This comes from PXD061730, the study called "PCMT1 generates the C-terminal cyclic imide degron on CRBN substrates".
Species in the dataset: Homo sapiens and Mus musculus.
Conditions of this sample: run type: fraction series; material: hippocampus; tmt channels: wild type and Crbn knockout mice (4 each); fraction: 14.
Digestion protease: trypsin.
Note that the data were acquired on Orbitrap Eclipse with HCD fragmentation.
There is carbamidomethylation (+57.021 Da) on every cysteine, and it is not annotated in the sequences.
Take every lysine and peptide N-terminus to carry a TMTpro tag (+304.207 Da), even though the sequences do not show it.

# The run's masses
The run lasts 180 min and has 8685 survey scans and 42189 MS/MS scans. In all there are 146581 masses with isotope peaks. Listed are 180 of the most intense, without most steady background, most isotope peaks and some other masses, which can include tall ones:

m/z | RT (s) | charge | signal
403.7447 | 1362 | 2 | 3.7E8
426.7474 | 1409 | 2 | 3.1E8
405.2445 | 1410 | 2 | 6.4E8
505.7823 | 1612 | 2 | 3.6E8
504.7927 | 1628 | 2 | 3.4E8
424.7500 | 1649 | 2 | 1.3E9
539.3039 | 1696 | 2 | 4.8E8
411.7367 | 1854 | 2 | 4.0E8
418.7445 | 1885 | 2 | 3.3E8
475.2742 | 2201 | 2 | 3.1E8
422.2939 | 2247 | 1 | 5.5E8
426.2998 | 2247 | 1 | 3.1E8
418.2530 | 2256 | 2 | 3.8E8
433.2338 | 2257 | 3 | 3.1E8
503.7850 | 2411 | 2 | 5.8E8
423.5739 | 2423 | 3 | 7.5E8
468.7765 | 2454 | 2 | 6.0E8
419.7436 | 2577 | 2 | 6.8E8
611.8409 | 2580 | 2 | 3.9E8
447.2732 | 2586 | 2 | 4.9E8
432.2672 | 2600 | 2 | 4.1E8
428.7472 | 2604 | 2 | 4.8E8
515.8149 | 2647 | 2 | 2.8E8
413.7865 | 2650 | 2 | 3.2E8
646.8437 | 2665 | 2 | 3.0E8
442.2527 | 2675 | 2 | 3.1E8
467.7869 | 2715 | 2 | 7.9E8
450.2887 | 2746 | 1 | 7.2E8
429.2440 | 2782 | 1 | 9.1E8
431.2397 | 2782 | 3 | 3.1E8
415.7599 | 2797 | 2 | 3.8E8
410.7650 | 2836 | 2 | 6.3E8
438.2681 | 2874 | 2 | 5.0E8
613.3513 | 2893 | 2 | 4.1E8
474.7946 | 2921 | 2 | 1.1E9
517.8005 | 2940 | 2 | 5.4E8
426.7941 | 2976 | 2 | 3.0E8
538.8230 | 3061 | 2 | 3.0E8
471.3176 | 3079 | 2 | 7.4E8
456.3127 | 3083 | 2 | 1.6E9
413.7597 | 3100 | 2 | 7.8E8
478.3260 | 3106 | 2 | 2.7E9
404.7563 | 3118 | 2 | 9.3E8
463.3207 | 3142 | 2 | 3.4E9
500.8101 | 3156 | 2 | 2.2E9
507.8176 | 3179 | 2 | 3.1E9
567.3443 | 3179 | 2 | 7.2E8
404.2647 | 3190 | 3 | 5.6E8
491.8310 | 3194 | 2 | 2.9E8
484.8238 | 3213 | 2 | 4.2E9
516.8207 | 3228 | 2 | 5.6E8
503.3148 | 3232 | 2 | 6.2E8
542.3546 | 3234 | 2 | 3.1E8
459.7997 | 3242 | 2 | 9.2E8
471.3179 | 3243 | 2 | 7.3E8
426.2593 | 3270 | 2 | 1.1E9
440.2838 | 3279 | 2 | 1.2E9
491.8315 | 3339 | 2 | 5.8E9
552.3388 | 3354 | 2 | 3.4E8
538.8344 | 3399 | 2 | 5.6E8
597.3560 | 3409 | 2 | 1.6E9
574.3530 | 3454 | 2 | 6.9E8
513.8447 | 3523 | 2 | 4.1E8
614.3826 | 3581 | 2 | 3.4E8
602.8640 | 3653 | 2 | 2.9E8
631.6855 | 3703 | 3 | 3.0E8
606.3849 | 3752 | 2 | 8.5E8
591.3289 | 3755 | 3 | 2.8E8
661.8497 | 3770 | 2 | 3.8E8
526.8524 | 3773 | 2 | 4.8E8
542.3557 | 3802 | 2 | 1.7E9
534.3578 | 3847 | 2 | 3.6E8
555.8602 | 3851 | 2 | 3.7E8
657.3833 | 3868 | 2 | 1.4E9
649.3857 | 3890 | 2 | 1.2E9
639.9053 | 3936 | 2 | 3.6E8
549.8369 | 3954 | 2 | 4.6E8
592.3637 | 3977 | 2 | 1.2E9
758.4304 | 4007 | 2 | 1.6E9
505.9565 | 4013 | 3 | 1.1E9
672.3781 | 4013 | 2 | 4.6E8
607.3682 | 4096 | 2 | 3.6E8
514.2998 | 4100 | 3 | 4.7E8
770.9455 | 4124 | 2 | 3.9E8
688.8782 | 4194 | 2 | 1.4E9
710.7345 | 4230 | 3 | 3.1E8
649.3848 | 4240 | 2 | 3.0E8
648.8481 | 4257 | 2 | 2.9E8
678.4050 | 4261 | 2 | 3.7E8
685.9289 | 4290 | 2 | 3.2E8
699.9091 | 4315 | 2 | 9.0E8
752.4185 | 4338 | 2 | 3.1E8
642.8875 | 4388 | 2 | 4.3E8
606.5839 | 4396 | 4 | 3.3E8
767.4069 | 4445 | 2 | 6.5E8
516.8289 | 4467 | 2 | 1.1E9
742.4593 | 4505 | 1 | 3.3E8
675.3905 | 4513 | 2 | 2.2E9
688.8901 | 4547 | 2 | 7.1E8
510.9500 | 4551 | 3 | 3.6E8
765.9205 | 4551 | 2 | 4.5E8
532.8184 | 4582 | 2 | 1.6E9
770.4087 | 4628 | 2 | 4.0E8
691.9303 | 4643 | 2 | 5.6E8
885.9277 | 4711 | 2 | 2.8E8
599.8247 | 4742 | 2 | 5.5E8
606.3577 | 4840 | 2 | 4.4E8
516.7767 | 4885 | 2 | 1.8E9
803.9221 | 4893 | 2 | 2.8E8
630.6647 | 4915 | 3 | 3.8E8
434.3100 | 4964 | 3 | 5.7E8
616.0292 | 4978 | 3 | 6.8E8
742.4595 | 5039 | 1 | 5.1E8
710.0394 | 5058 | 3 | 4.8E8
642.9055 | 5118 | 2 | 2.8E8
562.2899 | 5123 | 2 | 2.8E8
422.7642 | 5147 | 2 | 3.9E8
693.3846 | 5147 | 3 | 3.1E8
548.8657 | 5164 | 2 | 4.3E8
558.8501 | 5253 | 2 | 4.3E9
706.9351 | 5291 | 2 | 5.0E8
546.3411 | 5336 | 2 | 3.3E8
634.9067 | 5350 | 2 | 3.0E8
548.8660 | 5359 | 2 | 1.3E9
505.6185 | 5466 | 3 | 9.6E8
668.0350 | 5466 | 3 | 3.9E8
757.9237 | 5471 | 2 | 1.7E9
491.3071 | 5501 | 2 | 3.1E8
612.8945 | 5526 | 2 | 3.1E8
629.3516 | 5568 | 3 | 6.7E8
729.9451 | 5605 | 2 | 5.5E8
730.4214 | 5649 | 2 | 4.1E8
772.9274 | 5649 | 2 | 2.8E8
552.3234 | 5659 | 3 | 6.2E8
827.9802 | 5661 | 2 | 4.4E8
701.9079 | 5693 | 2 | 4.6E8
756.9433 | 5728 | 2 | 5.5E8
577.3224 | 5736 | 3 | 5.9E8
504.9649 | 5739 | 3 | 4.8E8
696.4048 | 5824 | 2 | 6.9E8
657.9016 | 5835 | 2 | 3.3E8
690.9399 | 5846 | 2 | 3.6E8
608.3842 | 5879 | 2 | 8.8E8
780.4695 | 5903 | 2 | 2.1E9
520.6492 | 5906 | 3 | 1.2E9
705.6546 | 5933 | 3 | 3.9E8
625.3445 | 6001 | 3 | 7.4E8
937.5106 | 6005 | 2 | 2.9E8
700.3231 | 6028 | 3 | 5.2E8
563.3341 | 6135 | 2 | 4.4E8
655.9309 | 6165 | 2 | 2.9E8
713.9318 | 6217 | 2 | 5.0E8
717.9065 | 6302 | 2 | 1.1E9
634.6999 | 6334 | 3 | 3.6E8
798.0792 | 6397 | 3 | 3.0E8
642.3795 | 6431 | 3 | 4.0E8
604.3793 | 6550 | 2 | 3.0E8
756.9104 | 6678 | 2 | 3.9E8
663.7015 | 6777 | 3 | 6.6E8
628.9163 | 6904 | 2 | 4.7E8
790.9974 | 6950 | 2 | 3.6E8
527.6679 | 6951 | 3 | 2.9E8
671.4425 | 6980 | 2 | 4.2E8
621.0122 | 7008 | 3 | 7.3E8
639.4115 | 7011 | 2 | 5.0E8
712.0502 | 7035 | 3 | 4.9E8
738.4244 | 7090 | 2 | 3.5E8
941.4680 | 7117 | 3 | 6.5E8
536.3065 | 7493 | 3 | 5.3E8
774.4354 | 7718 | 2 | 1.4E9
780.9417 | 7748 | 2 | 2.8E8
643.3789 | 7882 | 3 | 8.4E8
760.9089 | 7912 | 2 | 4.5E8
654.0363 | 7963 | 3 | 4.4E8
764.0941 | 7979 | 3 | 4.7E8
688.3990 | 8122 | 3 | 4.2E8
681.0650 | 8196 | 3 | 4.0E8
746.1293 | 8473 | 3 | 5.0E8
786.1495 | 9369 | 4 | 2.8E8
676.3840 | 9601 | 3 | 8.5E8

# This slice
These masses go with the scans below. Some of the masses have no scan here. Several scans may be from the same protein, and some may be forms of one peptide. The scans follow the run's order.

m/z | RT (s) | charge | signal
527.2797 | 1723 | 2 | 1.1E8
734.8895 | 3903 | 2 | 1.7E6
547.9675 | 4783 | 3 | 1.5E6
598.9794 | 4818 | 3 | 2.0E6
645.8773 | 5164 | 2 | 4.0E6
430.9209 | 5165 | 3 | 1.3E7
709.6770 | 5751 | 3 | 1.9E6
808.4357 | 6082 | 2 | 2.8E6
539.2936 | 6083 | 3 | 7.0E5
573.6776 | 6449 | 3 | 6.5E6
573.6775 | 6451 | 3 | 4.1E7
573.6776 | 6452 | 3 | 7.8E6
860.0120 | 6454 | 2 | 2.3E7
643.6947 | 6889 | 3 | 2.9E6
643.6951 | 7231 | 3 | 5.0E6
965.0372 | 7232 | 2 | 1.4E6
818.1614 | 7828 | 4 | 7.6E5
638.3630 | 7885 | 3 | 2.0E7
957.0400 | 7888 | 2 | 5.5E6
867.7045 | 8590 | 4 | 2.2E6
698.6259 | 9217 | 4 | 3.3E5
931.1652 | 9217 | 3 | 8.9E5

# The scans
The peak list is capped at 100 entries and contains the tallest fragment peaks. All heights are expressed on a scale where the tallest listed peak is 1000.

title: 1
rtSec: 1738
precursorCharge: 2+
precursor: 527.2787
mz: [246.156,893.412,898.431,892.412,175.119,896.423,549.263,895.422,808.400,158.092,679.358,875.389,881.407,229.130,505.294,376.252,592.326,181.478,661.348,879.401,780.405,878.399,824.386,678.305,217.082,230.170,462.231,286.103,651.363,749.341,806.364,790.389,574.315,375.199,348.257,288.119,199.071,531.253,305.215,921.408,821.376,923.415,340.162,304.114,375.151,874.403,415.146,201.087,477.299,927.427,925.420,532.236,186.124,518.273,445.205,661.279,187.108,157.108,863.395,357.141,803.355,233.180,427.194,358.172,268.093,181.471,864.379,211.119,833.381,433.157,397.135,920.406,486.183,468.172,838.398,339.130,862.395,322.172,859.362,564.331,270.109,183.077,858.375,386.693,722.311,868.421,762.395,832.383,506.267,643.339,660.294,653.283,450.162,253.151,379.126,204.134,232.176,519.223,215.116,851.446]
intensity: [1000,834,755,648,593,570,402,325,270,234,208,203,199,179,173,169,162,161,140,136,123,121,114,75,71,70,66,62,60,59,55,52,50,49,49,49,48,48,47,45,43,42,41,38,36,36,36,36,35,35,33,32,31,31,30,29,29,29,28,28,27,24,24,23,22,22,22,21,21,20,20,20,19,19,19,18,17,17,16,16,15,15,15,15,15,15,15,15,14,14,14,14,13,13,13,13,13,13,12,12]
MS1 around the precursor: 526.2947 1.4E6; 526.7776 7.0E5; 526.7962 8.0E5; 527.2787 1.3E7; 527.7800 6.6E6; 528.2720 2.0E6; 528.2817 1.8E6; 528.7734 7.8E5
Candidate: AESSEAR, 99%
Peak labels: y1 175.12; y2 246.16; y3 375.20; y4 462.23; y5 549.26; y6 678.31; b1 376.25; b2 505.29; b3 592.33; b4 679.36; b5 808.40; y1-H2O 157.11; y1-NH3 158.09; y2-NH3 229.13; y3-NH3 358.17; y4-NH3 445.21; y5-H2O 531.25; y5-NH3 532.24; y6-H2O 660.29; y6-NH3 661.28; b3-H2O 574.32; b4-H2O 661.35; b5-H2O 790.39; a1 348.26; a2 477.30; a3 564.33; a4 651.36; a5 780.41; prec-H2O²⁺ 518.27; int EA-H2O 183.08; int ES-H2O 199.07; int EA 201.09; int ES 217.08; int SEA-H2O 270.11; int ESS-H2O 286.10; int SEA 288.12; int ESS 304.11; int SSEA 375.15; int ESSE 433.16; whole tag 305.22

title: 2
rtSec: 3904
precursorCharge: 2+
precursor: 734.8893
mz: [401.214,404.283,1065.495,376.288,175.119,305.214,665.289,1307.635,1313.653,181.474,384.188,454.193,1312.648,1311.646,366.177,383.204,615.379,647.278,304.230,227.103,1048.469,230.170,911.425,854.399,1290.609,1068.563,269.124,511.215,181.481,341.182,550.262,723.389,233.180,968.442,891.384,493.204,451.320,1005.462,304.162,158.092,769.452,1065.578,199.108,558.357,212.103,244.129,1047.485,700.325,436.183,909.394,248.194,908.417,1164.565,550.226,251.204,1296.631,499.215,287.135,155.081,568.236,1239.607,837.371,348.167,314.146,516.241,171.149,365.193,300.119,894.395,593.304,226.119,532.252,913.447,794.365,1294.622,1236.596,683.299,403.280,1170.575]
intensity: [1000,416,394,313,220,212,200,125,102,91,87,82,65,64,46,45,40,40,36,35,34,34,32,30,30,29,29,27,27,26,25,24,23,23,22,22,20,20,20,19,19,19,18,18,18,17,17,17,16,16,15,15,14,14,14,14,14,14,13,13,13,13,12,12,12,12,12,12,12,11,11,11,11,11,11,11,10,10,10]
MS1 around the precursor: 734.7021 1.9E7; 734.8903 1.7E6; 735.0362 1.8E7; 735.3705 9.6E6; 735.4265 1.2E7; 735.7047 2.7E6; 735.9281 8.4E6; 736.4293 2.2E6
Candidate: VPGGPGPSDPER, 99%
Peak labels: y1 175.12; y2 304.16; y3 401.21; y4 516.24; y6 700.33; y8 854.40; y9 911.43; y10 968.44; y11 1065.50; b1 404.28; b3 558.36; b4 615.38; b6 769.45; b9 1068.56; y1-NH3 158.09; y2-NH3 287.14; y3-H2O 383.20; y3-NH3 384.19; y4-NH3 499.22; y6-NH3 683.30; y8-NH3 837.37; y9-NH3 894.40; y11-H2O 1047.49; y11-NH3 1048.47; a1 376.29; int PG 155.08; int PE-CO 199.11; int PGG 212.10; int PE 227.10; int GGPG 269.12; int PSD 300.12; int PGGPG 366.18; int PGPSD 454.19; whole tag 305.21

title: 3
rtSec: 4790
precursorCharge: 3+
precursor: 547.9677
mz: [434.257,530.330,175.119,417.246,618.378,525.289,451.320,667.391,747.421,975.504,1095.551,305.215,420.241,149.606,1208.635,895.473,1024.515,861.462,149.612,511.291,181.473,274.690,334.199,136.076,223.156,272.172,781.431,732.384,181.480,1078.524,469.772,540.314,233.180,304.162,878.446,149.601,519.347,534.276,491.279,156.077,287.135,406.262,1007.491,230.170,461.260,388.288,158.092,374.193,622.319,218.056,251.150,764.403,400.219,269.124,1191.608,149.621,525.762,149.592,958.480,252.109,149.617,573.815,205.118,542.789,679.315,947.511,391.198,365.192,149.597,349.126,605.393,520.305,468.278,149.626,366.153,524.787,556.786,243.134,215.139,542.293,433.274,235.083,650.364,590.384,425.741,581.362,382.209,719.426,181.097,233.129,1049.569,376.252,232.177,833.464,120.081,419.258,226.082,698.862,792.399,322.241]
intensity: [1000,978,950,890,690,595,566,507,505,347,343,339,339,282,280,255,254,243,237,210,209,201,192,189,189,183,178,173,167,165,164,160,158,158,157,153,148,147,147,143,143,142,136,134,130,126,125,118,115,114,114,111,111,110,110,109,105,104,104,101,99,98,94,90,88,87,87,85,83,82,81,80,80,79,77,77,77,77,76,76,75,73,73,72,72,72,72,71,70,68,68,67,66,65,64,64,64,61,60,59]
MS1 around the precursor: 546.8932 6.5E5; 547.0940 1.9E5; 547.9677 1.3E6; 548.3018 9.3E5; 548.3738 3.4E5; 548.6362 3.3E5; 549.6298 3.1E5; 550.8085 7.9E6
Candidate: ELAENNHILER, 99%
Peak labels: y1 175.12; y2 304.16; y3 417.25; y4 530.33; y5 667.39; y5²⁺ 334.20; y6 781.43; y7 895.47; y8 1024.52; y9 1095.55; y10 1208.64; b1 434.26; b3 618.38; b4 747.42; b5 861.46; b6 975.50; b7²⁺ 556.79; y1-NH3 158.09; y2-NH3 287.14; y3-NH3 400.22; y5-NH3 650.36; y6-NH3 764.40; y7-NH3 878.45; y8-NH3 1007.49; y9-NH3 1078.52; y10-NH3 1191.61; b6-NH3 958.48; a1 406.26; a2 519.35; a3 590.38; a4 719.43; a5 833.46; a6 947.51; prec-NH3³⁺ 542.29; int LE-CO 215.14; int HI-CO 223.16; int LE 243.13; int HI 251.15; int NH 252.11; int NHI 365.19; int NNH 366.15; whole tag 305.22

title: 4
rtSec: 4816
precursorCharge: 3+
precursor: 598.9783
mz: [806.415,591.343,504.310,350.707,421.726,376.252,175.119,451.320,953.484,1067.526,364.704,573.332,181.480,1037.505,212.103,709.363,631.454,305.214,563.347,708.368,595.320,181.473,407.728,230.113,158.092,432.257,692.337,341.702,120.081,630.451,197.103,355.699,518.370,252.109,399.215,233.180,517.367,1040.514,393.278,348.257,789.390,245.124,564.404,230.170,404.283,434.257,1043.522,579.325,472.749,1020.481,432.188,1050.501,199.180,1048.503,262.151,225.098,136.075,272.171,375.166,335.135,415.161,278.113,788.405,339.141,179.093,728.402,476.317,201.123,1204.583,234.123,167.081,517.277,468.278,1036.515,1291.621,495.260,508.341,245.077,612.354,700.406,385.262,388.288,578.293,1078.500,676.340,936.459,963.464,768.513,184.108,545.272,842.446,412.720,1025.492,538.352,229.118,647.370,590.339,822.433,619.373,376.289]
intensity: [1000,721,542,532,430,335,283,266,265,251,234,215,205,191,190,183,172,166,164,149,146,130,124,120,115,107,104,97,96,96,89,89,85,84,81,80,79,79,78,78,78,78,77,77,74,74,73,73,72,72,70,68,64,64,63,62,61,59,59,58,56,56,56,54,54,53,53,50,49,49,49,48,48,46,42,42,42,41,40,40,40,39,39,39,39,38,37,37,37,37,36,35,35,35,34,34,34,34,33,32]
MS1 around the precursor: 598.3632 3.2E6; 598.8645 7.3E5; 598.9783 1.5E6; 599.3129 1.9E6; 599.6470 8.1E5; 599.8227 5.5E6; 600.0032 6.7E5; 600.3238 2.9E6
Candidate: AQSHNFPNYGLSR, 99%
Peak labels: y1 175.12; y2 262.15; y4 432.26; y5 595.32; y6 709.36; y7 806.42; y8 953.48; y9 1067.53; y10 1204.58; y11 1291.62; b1 376.25; b2 504.31; b3 591.34; b4 728.40; b4²⁺ 364.70; b5 842.45; b5²⁺ 421.73; b6²⁺ 495.26; y1-NH3 158.09; y2-NH3 245.12; y5-NH3 578.29; y6-NH3 692.34; y7-H2O 788.41; y7-NH3 789.39; y8-NH3 936.46; y9-NH3 1050.50; b3-H2O 573.33; b4-H2O²⁺ 355.70; b5-H2O²⁺ 412.72; a1 348.26; a2 476.32; a3 563.35; a4 700.41; int PN-CO 184.11; int SH-CO 197.10; int LS 201.12; int PN 212.10; int SH 225.10; int HN 252.11; int NY 278.11; int NYG 335.14; int SHN 339.14; int PNY 375.17; int PNYG 432.19; int PNYGL 545.27; imm F 120.08; imm Y 136.08; whole tag 305.21

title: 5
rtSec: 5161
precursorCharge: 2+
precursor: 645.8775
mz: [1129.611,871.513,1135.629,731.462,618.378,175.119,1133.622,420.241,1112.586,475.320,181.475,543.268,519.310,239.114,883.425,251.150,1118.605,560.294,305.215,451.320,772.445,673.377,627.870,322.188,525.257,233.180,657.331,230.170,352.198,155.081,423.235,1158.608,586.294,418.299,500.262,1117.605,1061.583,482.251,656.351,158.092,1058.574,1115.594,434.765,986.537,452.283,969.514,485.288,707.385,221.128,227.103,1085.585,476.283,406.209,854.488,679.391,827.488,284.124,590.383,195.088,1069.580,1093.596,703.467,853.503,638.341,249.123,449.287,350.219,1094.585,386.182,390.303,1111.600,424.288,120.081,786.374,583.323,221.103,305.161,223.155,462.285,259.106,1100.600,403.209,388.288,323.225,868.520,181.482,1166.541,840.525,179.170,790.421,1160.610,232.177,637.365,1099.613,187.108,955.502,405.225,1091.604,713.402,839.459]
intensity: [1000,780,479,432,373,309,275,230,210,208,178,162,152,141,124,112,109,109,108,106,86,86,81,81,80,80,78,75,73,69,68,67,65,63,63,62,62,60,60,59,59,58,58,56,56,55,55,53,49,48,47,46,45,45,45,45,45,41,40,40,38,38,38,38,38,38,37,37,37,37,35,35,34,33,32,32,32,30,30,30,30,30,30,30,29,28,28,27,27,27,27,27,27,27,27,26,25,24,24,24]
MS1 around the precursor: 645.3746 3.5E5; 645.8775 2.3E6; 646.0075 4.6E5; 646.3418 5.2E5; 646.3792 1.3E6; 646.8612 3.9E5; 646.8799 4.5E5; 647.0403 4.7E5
Candidate: DVVLHTFR, 99%
Peak labels: y1 175.12; y2 322.19; y3 423.24; y4 560.29; y5 673.38; y6 772.45; y7 871.51; b1 420.24; b2 519.31; b3 618.38; b4 731.46; b5 868.52; b5²⁺ 434.77; b6²⁺ 485.29; y1-NH3 158.09; y2-NH3 305.16; y3-H2O 405.23; y3-NH3 406.21; y4-NH3 543.27; y5-NH3 656.35; y7-H2O 853.50; y7-NH3 854.49; b6-H2O²⁺ 476.28; a3 590.38; a4 703.47; a5 840.53; prec-NH3²⁺ 637.37; int VLH 350.22; int LHT 352.20; int HTF 386.18; int VVLH 449.29; imm F 120.08; whole tag 305.22
Further peaks fit a co-eluting peptide: LGPPTPGEPEAPAQDR/3 at m/z 646.01, with b2 475.32; y5 586.29; y6 657.33; y7 786.37; y8 883.43; y11 1166.54

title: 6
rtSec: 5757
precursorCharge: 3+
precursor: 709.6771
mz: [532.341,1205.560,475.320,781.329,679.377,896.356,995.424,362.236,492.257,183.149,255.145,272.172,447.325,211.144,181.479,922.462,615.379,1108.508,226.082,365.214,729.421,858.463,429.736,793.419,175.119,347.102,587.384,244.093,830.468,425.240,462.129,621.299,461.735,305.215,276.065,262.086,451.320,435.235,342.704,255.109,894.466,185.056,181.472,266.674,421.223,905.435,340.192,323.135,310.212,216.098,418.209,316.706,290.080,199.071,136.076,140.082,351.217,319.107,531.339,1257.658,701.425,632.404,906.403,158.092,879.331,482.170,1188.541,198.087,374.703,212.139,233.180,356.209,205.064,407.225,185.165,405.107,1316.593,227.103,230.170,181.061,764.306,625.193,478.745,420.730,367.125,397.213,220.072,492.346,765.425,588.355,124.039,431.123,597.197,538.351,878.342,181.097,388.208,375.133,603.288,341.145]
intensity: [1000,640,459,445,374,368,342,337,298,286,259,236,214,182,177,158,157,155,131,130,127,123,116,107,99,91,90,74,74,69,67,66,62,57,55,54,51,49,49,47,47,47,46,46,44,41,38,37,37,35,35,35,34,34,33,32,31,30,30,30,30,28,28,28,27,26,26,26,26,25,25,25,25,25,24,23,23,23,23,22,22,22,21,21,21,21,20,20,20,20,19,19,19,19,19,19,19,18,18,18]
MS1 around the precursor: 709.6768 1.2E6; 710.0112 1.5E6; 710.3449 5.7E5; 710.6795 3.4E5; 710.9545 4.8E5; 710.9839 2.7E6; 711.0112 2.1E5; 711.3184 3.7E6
Candidate: GIGM(+15.99)NEPLVDCEGYPR, 99%
Peak labels: y1 175.12; y2 272.17; y3 435.24; y4 492.26; y5 621.30; y6 781.33; y7 896.36; y8 995.42; y9 1108.51; y10 1205.56; y10²⁺ 603.29; b1 362.24; b2 475.32; b3 532.34; b4 679.38; b5 793.42; b6 922.46; y1-NH3 158.09; y2-NH3 255.15; y3-NH3 418.21; y6-NH3 764.31; y7-H2O 878.34; y7-NH3 879.33; y10-NH3 1188.54; y11-H2O 1316.59; b4-CH4SO 615.38; b5-CH4SO 729.42; b6-CH4SO 858.46; b6-NH3 905.44; a2 447.33; a5 765.43; a6 894.47; int PL-CO 183.15; int GM(+15.99) 205.06; int PL 211.14; int NE-CO 216.10; int NE-H2O 226.08; int EP 227.10; int NE 244.09; int M(+15.99)N 262.09; int DC 276.07; int CE 290.08; int PLV 310.21; int GM(+15.99)N 319.11; int NEP-H2O 323.14; int NEP 341.15; int CEG 347.10; int VDC 375.13; int DCE 405.11; int PLVD 425.24; int DCEG 462.13; imm Y 136.08; whole tag 305.22

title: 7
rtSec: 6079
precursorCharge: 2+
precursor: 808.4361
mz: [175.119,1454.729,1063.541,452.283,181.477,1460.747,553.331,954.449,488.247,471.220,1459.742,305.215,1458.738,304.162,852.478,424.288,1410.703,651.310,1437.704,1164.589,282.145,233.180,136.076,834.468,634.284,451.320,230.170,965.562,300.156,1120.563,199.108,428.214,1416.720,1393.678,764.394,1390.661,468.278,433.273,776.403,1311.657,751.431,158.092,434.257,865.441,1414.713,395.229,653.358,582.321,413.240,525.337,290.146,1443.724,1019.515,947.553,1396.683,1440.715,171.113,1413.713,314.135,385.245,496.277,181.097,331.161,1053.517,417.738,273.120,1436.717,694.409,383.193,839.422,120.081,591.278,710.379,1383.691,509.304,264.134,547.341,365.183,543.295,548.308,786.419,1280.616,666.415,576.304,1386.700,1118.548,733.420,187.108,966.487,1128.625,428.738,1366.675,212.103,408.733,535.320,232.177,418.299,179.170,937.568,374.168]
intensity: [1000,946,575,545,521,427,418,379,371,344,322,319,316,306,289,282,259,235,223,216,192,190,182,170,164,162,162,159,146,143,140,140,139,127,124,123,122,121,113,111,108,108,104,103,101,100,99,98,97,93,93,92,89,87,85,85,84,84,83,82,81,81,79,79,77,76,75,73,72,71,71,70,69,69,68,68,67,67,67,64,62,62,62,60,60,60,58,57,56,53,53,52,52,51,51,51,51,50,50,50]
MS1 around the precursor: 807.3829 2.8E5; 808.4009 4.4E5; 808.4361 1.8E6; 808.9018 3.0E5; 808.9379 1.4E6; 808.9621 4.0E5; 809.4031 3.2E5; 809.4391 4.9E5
Candidate: FTPTTIYPTDR, 99%
Peak labels: y1 175.12; y2 290.15; y4 488.25; y5 651.31; y6 764.39; y7 865.44; y8 966.49; y9 1063.54; y10 1164.59; b1 452.28; b2 553.33; b4 751.43; b5 852.48; b6 965.56; b7 1128.63; y1-NH3 158.09; y2-NH3 273.12; y3-NH3 374.17; y4-NH3 471.22; y5-NH3 634.28; b2-H2O 535.32; b4-H2O 733.42; b5-H2O 834.47; b6-H2O 947.55; a1 424.29; a2 525.34; a6 937.57; int TPT-H2O 282.15; int TPT 300.16; int PTD 314.14; int PTTI 413.24; int PTTIY 576.30; imm F 120.08; imm Y 136.08; whole tag 305.22

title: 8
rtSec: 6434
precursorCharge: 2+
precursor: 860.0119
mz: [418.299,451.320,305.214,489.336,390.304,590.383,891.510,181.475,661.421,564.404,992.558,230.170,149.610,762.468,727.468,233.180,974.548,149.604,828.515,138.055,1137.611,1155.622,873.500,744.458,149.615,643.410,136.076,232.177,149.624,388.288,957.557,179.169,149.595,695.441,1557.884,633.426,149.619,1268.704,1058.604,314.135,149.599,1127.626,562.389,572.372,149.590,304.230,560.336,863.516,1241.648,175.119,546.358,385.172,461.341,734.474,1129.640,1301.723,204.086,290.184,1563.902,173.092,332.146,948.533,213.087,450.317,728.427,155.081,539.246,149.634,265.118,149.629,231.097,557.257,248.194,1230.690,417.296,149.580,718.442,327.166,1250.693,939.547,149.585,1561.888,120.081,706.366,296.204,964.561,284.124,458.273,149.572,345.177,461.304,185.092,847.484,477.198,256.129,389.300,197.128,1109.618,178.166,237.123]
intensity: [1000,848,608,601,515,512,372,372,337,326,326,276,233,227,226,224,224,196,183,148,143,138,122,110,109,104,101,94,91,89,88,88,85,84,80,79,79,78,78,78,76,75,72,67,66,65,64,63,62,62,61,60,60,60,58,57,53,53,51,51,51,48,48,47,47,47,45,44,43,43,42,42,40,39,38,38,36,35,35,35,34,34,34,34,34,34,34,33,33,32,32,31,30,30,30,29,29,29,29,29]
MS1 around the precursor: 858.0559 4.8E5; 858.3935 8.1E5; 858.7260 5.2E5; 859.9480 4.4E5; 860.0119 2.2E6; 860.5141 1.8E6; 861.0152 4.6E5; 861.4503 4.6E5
Candidate: LATATETYIK, 99%
Peak labels: y1 451.32; y2 564.40; y3 727.47; y4 828.52; y5 957.56; y6 1058.60; y7 1129.64; y8 1230.69; y9 1301.72; b1 418.30; b2 489.34; b3 590.38; b4 661.42; b5 762.47; b6 891.51; b7 992.56; b8 1155.62; b9 1268.70; y5-H2O 939.55; b3-H2O 572.37; b4-H2O 643.41; b5-H2O 744.46; b6-H2O 873.50; b7-H2O 974.55; b8-H2O 1137.61; b9-H2O 1250.69; a1 390.30; a2 461.34; a3 562.39; a4 633.43; a5 734.47; a6 863.52; a7 964.56; a8 1127.63; int AT-H2O 155.08; int AT 173.09; int TE-H2O 213.09; int TE 231.10; int TY-CO 237.12; int TY 265.12; int TET-H2O 314.14; int TET 332.15; int ATAT 345.18; imm Y 136.08; whole tag 305.21

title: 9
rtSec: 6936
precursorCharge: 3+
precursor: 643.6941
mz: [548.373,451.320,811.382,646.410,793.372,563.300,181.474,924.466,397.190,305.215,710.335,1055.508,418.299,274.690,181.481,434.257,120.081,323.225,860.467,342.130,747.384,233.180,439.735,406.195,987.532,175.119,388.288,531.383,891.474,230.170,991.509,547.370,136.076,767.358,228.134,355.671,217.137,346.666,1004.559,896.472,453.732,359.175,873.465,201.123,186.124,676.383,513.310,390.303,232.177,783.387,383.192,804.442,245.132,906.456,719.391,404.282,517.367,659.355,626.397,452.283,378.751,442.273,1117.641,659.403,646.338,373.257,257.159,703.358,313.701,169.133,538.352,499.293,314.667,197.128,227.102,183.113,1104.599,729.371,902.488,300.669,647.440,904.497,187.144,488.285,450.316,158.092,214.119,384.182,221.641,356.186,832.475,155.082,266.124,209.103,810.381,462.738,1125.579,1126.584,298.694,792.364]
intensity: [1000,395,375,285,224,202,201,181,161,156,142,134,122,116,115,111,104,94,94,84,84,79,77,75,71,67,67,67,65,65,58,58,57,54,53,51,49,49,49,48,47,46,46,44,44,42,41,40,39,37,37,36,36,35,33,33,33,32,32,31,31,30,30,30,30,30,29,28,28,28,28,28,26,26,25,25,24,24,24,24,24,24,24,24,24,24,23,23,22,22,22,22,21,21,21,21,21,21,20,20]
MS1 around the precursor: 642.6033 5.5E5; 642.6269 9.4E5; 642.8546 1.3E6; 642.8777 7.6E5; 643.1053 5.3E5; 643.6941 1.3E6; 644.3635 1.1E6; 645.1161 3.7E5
Candidate: EEM(+15.99)TLMLNVPK, 99%
Peak labels: y1 451.32; y2 548.37; y2²⁺ 274.69; y3 647.44; b1 434.26; b2 563.30; b3 710.34; b4 811.38; b5 924.47; b6 1055.51; b3-CH4SO 646.34; b4-CH4SO 747.38; b4-H2O 793.37; b5-CH4SO 860.47; b5-H2O 906.46; b6-CH4SO 991.51; b7-CH4SO 1104.60; a4 783.39; a5 896.47; int VP-CO 169.13; int NV-CO 186.12; int VP 197.13; int NV 214.12; int LM-CO 217.14; int LN 228.13; int LM 245.13; int MLN 359.18; whole tag 305.22

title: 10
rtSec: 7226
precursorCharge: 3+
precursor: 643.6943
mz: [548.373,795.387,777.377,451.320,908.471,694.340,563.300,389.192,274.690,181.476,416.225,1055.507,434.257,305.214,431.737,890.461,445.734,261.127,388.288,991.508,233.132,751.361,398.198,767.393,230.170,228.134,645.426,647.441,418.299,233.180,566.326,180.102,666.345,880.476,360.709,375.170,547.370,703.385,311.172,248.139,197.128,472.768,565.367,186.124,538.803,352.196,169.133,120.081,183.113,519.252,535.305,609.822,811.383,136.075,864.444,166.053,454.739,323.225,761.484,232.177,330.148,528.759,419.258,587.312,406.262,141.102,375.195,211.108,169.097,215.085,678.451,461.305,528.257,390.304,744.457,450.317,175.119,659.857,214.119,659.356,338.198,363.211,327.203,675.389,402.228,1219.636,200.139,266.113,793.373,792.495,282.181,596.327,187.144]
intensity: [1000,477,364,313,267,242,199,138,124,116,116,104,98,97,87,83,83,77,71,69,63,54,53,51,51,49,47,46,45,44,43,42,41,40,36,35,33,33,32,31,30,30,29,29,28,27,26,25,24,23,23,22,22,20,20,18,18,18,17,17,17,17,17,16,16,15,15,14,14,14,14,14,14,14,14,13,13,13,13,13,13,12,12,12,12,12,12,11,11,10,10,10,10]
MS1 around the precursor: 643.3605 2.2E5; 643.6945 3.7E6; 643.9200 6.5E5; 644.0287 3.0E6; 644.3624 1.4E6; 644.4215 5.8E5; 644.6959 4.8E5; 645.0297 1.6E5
The same precursor as scan 9, but 5 min later. A modification may sit on another residue here, which would move the fragments between the two sites. Shared peaks include scan 9's b1, b2, b6, y1, y2, y2²⁺ and y3.
Candidate: EEMTLM(+15.99)LNVPK, 99%
Peak labels: y1 451.32; y2 548.37; y2²⁺ 274.69; y3 647.44; y4 761.48; b1 434.26; b2 563.30; b3 694.34; b4 795.39; b5 908.47; b6 1055.51; y4-NH3 744.46; b4-H2O 777.38; b5-H2O 890.46; b6-CH4SO 991.51; a1 406.26; a2 535.31; a3 666.35; a4 767.39; a5 880.48; int VP-CO 169.13; int NV-CO 186.12; int VP 197.13; int LN-CO 200.14; int NV 214.12; int LN 228.13; int LM(+15.99)-CO 233.13; int LM(+15.99) 261.13; int NVP 311.17; int LNV 327.20; int M(+15.99)LN 375.17; whole tag 305.21

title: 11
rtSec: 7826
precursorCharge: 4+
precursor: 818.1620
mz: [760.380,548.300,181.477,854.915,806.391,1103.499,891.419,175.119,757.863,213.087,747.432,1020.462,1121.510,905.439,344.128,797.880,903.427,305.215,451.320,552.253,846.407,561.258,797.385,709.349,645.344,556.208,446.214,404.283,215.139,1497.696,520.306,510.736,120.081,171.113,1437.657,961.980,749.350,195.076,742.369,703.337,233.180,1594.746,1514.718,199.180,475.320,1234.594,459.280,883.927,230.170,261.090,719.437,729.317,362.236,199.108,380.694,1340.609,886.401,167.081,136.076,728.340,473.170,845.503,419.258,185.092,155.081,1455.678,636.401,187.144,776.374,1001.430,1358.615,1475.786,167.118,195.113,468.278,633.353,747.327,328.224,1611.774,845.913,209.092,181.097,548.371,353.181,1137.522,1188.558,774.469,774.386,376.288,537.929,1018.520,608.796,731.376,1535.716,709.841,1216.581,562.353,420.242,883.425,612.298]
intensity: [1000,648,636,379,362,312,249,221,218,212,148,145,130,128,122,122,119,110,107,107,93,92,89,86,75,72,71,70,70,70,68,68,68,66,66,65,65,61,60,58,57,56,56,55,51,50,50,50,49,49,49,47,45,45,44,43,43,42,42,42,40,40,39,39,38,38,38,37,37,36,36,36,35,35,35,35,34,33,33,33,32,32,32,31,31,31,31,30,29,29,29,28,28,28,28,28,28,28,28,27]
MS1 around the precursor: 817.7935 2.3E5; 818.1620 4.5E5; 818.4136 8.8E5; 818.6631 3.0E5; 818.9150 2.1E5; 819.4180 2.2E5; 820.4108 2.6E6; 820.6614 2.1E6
Candidate: GGEPDMETLILTPPPGTAGLDEEGEAGRR, 99%
Peak labels: y1 175.12; y4 459.28; y7 774.39; y8 903.43; y11 1188.56; y15 1514.72; y15²⁺ 757.86; y16 1611.77; y16²⁺ 806.39; y16³⁺ 537.93; y17²⁺ 854.92; y18²⁺ 905.44; y19²⁺ 961.98; y20²⁺ 1018.52; b1 362.24; b2 419.26; b3 548.30; b5 760.38; b6 891.42; b7 1020.46; b8 1121.51; b9 1234.59; y8-NH3 886.40; y9-NH3 1001.43; y15-NH3 1497.70; y15-NH3²⁺ 749.35; y16-NH3 1594.75; y16-H2O²⁺ 797.39; y16-NH3²⁺ 797.88; y17-H2O²⁺ 845.91; y17-NH3²⁺ 846.41; b5-H2O 742.37; b8-H2O 1103.50; b9-H2O 1216.58; a3 520.31; int PG 155.08; int PP-CO 167.12; int GL 171.11; int TP-H2O 181.10; int PD-CO 185.09; int TL-CO 187.14; int PP 195.11; int TP 199.11; int PD 213.09; int TL 215.14; int ME 261.09; int TLI 328.22; int PDM 344.13; int PPGT 353.18; int EPDM 473.17; whole tag 305.22

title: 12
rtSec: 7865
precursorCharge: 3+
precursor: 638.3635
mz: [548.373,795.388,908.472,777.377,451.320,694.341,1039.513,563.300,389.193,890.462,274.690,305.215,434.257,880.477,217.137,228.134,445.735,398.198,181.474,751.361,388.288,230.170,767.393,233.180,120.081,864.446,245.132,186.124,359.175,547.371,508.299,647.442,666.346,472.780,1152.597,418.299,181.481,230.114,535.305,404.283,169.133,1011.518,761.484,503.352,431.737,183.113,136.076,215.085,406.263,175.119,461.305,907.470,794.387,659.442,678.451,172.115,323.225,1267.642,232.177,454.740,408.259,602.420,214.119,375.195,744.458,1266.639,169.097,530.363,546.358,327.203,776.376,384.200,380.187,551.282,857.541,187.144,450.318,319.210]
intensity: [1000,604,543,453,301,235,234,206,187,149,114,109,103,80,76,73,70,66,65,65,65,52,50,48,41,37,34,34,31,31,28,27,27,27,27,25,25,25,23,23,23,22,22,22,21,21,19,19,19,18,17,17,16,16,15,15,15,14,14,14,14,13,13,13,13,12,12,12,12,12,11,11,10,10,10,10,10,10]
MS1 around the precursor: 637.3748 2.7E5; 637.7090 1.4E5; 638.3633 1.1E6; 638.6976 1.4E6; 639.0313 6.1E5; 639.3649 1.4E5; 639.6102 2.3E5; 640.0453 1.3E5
Compared with scan 9, the neutral mass is about 15.99 Da lighter. The peaks in common include that scan's b1, b2, y1, y2, y2²⁺ and y3. Moved by the same mass: scan 9's b3 to 694.34, b4 to 795.39, b5 to 908.47, b6 to 1039.51.
Candidate: EEMTLMLNVPK, 99%
Peak labels: y1 451.32; y2 548.37; y2²⁺ 274.69; y3 647.44; y4 761.48; b1 434.26; b2 563.30; b3 694.34; b4 795.39; b5 908.47; b6 1039.51; b7 1152.60; b8 1266.64; y2-H2O 530.36; y4-NH3 744.46; y5-NH3 857.54; b4-H2O 777.38; b5-H2O 890.46; a1 406.26; a2 535.31; a3 666.35; a4 767.39; a5 880.48; a6 1011.52; int NV-CO 186.12; int NV 214.12; int LM-CO 217.14; int LN 228.13; int LM 245.13; int LNV 327.20; int MLN 359.18; whole tag 305.22; b8 13C 1267.64

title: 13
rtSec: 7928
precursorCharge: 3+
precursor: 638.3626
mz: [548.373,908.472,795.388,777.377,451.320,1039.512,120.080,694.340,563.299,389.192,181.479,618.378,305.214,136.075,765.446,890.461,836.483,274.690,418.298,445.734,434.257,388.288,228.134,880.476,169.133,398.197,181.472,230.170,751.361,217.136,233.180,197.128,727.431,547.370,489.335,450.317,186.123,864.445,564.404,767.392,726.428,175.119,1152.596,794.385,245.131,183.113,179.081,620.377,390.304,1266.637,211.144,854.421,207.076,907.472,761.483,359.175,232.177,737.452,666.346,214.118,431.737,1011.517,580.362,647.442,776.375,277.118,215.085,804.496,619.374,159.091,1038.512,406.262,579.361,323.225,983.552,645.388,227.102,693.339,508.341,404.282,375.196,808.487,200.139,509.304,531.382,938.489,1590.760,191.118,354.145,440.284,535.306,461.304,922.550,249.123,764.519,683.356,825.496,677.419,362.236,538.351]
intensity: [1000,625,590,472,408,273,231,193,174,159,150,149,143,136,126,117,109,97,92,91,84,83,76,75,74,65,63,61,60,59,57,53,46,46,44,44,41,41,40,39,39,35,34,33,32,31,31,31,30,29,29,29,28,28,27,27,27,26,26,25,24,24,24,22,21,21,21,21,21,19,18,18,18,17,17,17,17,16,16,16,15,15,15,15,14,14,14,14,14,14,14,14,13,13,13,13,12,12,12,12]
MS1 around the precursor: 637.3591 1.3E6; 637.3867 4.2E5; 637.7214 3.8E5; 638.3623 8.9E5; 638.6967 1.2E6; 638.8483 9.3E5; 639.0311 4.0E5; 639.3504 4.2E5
Same precursor as scan 12. The peaks in common include that scan's b6, b7, b8, y1, y2, y2²⁺, y3 and y4.
Candidate: EEMTLMLNVPK, 99%
Peak labels: y1 451.32; y2 548.37; y2²⁺ 274.69; y3 647.44; y4 761.48; b1 434.26; b2 563.30; b3 694.34; b4 795.39; b5 908.47; b6 1039.51; b7 1152.60; b8 1266.64; b4-H2O 777.38; b5-H2O 890.46; a1 406.26; a2 535.31; a3 666.35; a4 767.39; a5 880.48; a6 1011.52; int VP-CO 169.13; int NV-CO 186.12; int VP 197.13; int LN-CO 200.14; int NV 214.12; int LM-CO 217.14; int LN 228.13; int LM 245.13; int MLN 359.18; whole tag 305.21

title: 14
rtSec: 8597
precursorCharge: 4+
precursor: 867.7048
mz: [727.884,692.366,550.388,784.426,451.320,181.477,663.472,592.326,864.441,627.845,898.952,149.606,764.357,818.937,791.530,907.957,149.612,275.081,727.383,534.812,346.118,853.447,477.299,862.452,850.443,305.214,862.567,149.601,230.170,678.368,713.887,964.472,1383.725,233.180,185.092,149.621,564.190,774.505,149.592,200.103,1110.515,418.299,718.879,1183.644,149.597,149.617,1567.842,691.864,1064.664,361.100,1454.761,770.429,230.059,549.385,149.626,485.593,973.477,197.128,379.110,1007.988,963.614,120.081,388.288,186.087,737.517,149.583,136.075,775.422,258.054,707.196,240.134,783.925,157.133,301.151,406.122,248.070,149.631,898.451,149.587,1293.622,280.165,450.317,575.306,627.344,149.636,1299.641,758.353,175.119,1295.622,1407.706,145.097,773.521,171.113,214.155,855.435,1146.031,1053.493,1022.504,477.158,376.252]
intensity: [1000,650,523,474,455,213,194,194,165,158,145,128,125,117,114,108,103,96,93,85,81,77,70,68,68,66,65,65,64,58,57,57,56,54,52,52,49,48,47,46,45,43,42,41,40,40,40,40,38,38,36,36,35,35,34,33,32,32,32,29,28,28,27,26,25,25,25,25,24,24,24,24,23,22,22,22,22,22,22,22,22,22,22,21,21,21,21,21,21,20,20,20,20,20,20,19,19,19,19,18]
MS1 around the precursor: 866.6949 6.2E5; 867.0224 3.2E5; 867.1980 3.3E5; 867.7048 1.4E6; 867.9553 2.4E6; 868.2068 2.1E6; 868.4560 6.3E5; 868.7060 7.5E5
Candidate: KTDDDAEAICSMCNALTTAQIVK, 99%
Peak labels: y1 451.32; y2 550.39; y3 663.47; y4 791.53; y5 862.57; y6 963.61; y7 1064.66; b1 737.52; b3²⁺ 477.30; b4²⁺ 534.81; b5 1183.64; b5²⁺ 592.33; b6²⁺ 627.85; b7 1383.73; b7²⁺ 692.37; b8 1454.76; b8²⁺ 727.88; b9 1567.84; b9²⁺ 784.43; b10²⁺ 864.44; b11²⁺ 907.96; b12²⁺ 973.48; b13²⁺ 1053.49; b14²⁺ 1110.52; b15²⁺ 1146.03; y4-H2O 773.52; y4-NH3 774.51; y12-NH3²⁺ 818.94; y13-NH3²⁺ 862.45; b8-H2O²⁺ 718.88; b9-H2O²⁺ 775.42; b10-H2O²⁺ 855.44; b11-H2O²⁺ 898.95; b12-H2O²⁺ 964.47; int NA 186.09; int AQ 200.10; int CS-H2O 230.06; int CS 248.07; int CN 275.08; int TAQ 301.15; int CNA 346.12; int CSM-H2O 361.10; int CSM 379.11; int MCN 406.12; int MCNA 477.16; whole tag 305.21

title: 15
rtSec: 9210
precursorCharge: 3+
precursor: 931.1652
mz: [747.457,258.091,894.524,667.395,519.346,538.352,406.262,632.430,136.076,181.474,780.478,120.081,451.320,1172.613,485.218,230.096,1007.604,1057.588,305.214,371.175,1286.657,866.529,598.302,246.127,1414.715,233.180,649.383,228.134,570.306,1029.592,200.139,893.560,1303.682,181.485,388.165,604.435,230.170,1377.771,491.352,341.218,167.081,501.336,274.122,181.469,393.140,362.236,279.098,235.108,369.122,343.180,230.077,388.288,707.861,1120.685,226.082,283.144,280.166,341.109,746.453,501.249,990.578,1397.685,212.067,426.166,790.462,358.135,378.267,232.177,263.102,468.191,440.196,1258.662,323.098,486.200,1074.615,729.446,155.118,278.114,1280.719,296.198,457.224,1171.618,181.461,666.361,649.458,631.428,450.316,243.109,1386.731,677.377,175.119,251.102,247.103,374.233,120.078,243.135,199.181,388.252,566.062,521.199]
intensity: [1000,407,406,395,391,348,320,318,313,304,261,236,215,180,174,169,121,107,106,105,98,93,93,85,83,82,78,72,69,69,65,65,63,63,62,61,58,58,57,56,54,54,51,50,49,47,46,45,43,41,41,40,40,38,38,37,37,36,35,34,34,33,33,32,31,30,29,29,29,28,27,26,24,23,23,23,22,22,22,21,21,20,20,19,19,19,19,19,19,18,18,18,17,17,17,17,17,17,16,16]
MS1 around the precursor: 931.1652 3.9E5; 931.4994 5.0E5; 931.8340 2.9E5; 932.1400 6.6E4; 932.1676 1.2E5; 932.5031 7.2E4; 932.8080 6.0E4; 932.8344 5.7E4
Candidate: TLIDFYDNQPCINLIESK, 99%
Peak labels: y1 451.32; y2 538.35; y3 667.40; y4 780.48; y5 893.56; y6 1007.60; y7 1120.69; y8 1280.72; y9 1377.77; b1 406.26; b2 519.35; b3 632.43; b4 747.46; b5 894.52; b6 1057.59; b7 1172.61; b8 1286.66; b9 1414.72; y3-H2O 649.38; y6-NH3 990.58; b2-H2O 501.34; b4-H2O 729.45; b9-NH3 1397.69; a1 378.27; a2 491.35; a3 604.44; a5 866.53; a6 1029.59; a8 1258.66; int IN-CO 200.14; int IN 228.13; int DN 230.08; int PC-CO 230.10; int DF-CO 235.11; int NQ 243.11; int IE 243.14; int CI-CO 246.13; int YD-CO 251.10; int PC 258.09; int DF 263.10; int CI 274.12; int YD 279.10; int INL 341.22; int DNQ 358.14; int PCI 371.18; int CIN 388.17; int YDN 393.14; int DFY 426.17; int PCIN 485.22; int CINL 501.25; int YDNQ 521.20; int PCINL 598.30; imm F 120.08; imm Y 136.08; whole tag 305.21

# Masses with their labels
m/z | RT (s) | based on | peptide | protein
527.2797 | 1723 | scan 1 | AESSEAR | Psmd9
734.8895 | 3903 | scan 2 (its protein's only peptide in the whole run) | VPGGPGPSDPER | Fgd1 (rests on one peptide)
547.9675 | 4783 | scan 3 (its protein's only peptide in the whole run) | ELAENNHILER | Tbk1 (rests on one peptide)
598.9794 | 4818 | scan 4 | AQSHNFPNYGLSR | Hdhd3
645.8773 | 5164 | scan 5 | DVVLHTFR | Hdhd3
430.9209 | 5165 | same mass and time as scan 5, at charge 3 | DVVLHTFR | Hdhd3
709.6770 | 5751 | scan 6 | GIGM(+15.99)NEPLVDCEGYPR | Psmd9
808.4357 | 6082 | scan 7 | FTPTTIYPTDR | Ajm1
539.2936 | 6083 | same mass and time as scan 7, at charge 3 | FTPTTIYPTDR | Ajm1
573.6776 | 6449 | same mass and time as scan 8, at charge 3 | LATATETYIK | Myo5a
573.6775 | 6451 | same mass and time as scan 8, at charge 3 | LATATETYIK | Myo5a
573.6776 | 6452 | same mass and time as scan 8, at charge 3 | LATATETYIK | Myo5a
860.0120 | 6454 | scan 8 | LATATETYIK | Myo5a
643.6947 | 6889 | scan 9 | EEM(+15.99)TLMLNVPK | Myo5a
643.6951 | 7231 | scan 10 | EEMTLM(+15.99)LNVPK | Myo5a
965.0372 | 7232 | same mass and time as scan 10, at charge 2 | EEMTLM(+15.99)LNVPK | Myo5a
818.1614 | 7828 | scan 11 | GGEPDMETLILTPPPGTAGLDEEGEAGRR | Ajm1
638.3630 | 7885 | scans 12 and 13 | EEMTLMLNVPK | Myo5a
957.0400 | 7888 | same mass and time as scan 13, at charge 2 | EEMTLMLNVPK | Myo5a
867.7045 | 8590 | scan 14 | KTDDDAEAICSMCNALTTAQIVK | Myo5a
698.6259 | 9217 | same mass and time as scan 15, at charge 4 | TLIDFYDNQPCINLIESK | Myo5a
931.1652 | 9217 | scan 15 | TLIDFYDNQPCINLIESK | Myo5a

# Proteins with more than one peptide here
- Scans 1 and 6: 2 peptides of 26S proteasome non-ATPase regulatory subunit 9 (Psmd9, Q9CR00). These scans cover residues 10-16 and 49-64 of its 222 residues.
- Scans 4 and 5: 2 peptides of Haloacid dehalogenase-like hydrolase domain-containing protein 3 (Hdhd3, Q9CYW4). These scans cover residues 55-67 and 77-84 of its 251 residues.
- Scans 7 and 11: 2 peptides of Apical junction component 1 homolog (Ajm1, A2AJA9). These scans cover residues 863-891 and 932-942 of its 974 residues.
- Scans 8, 9, 10, 12, 13, 14 and 15: 4 peptides of Unconventional myosin-Va (Myo5a, Q99104). These scans cover residues 380-389, 485-502, 1097-1107 and 1757-1779 of its 1853 residues.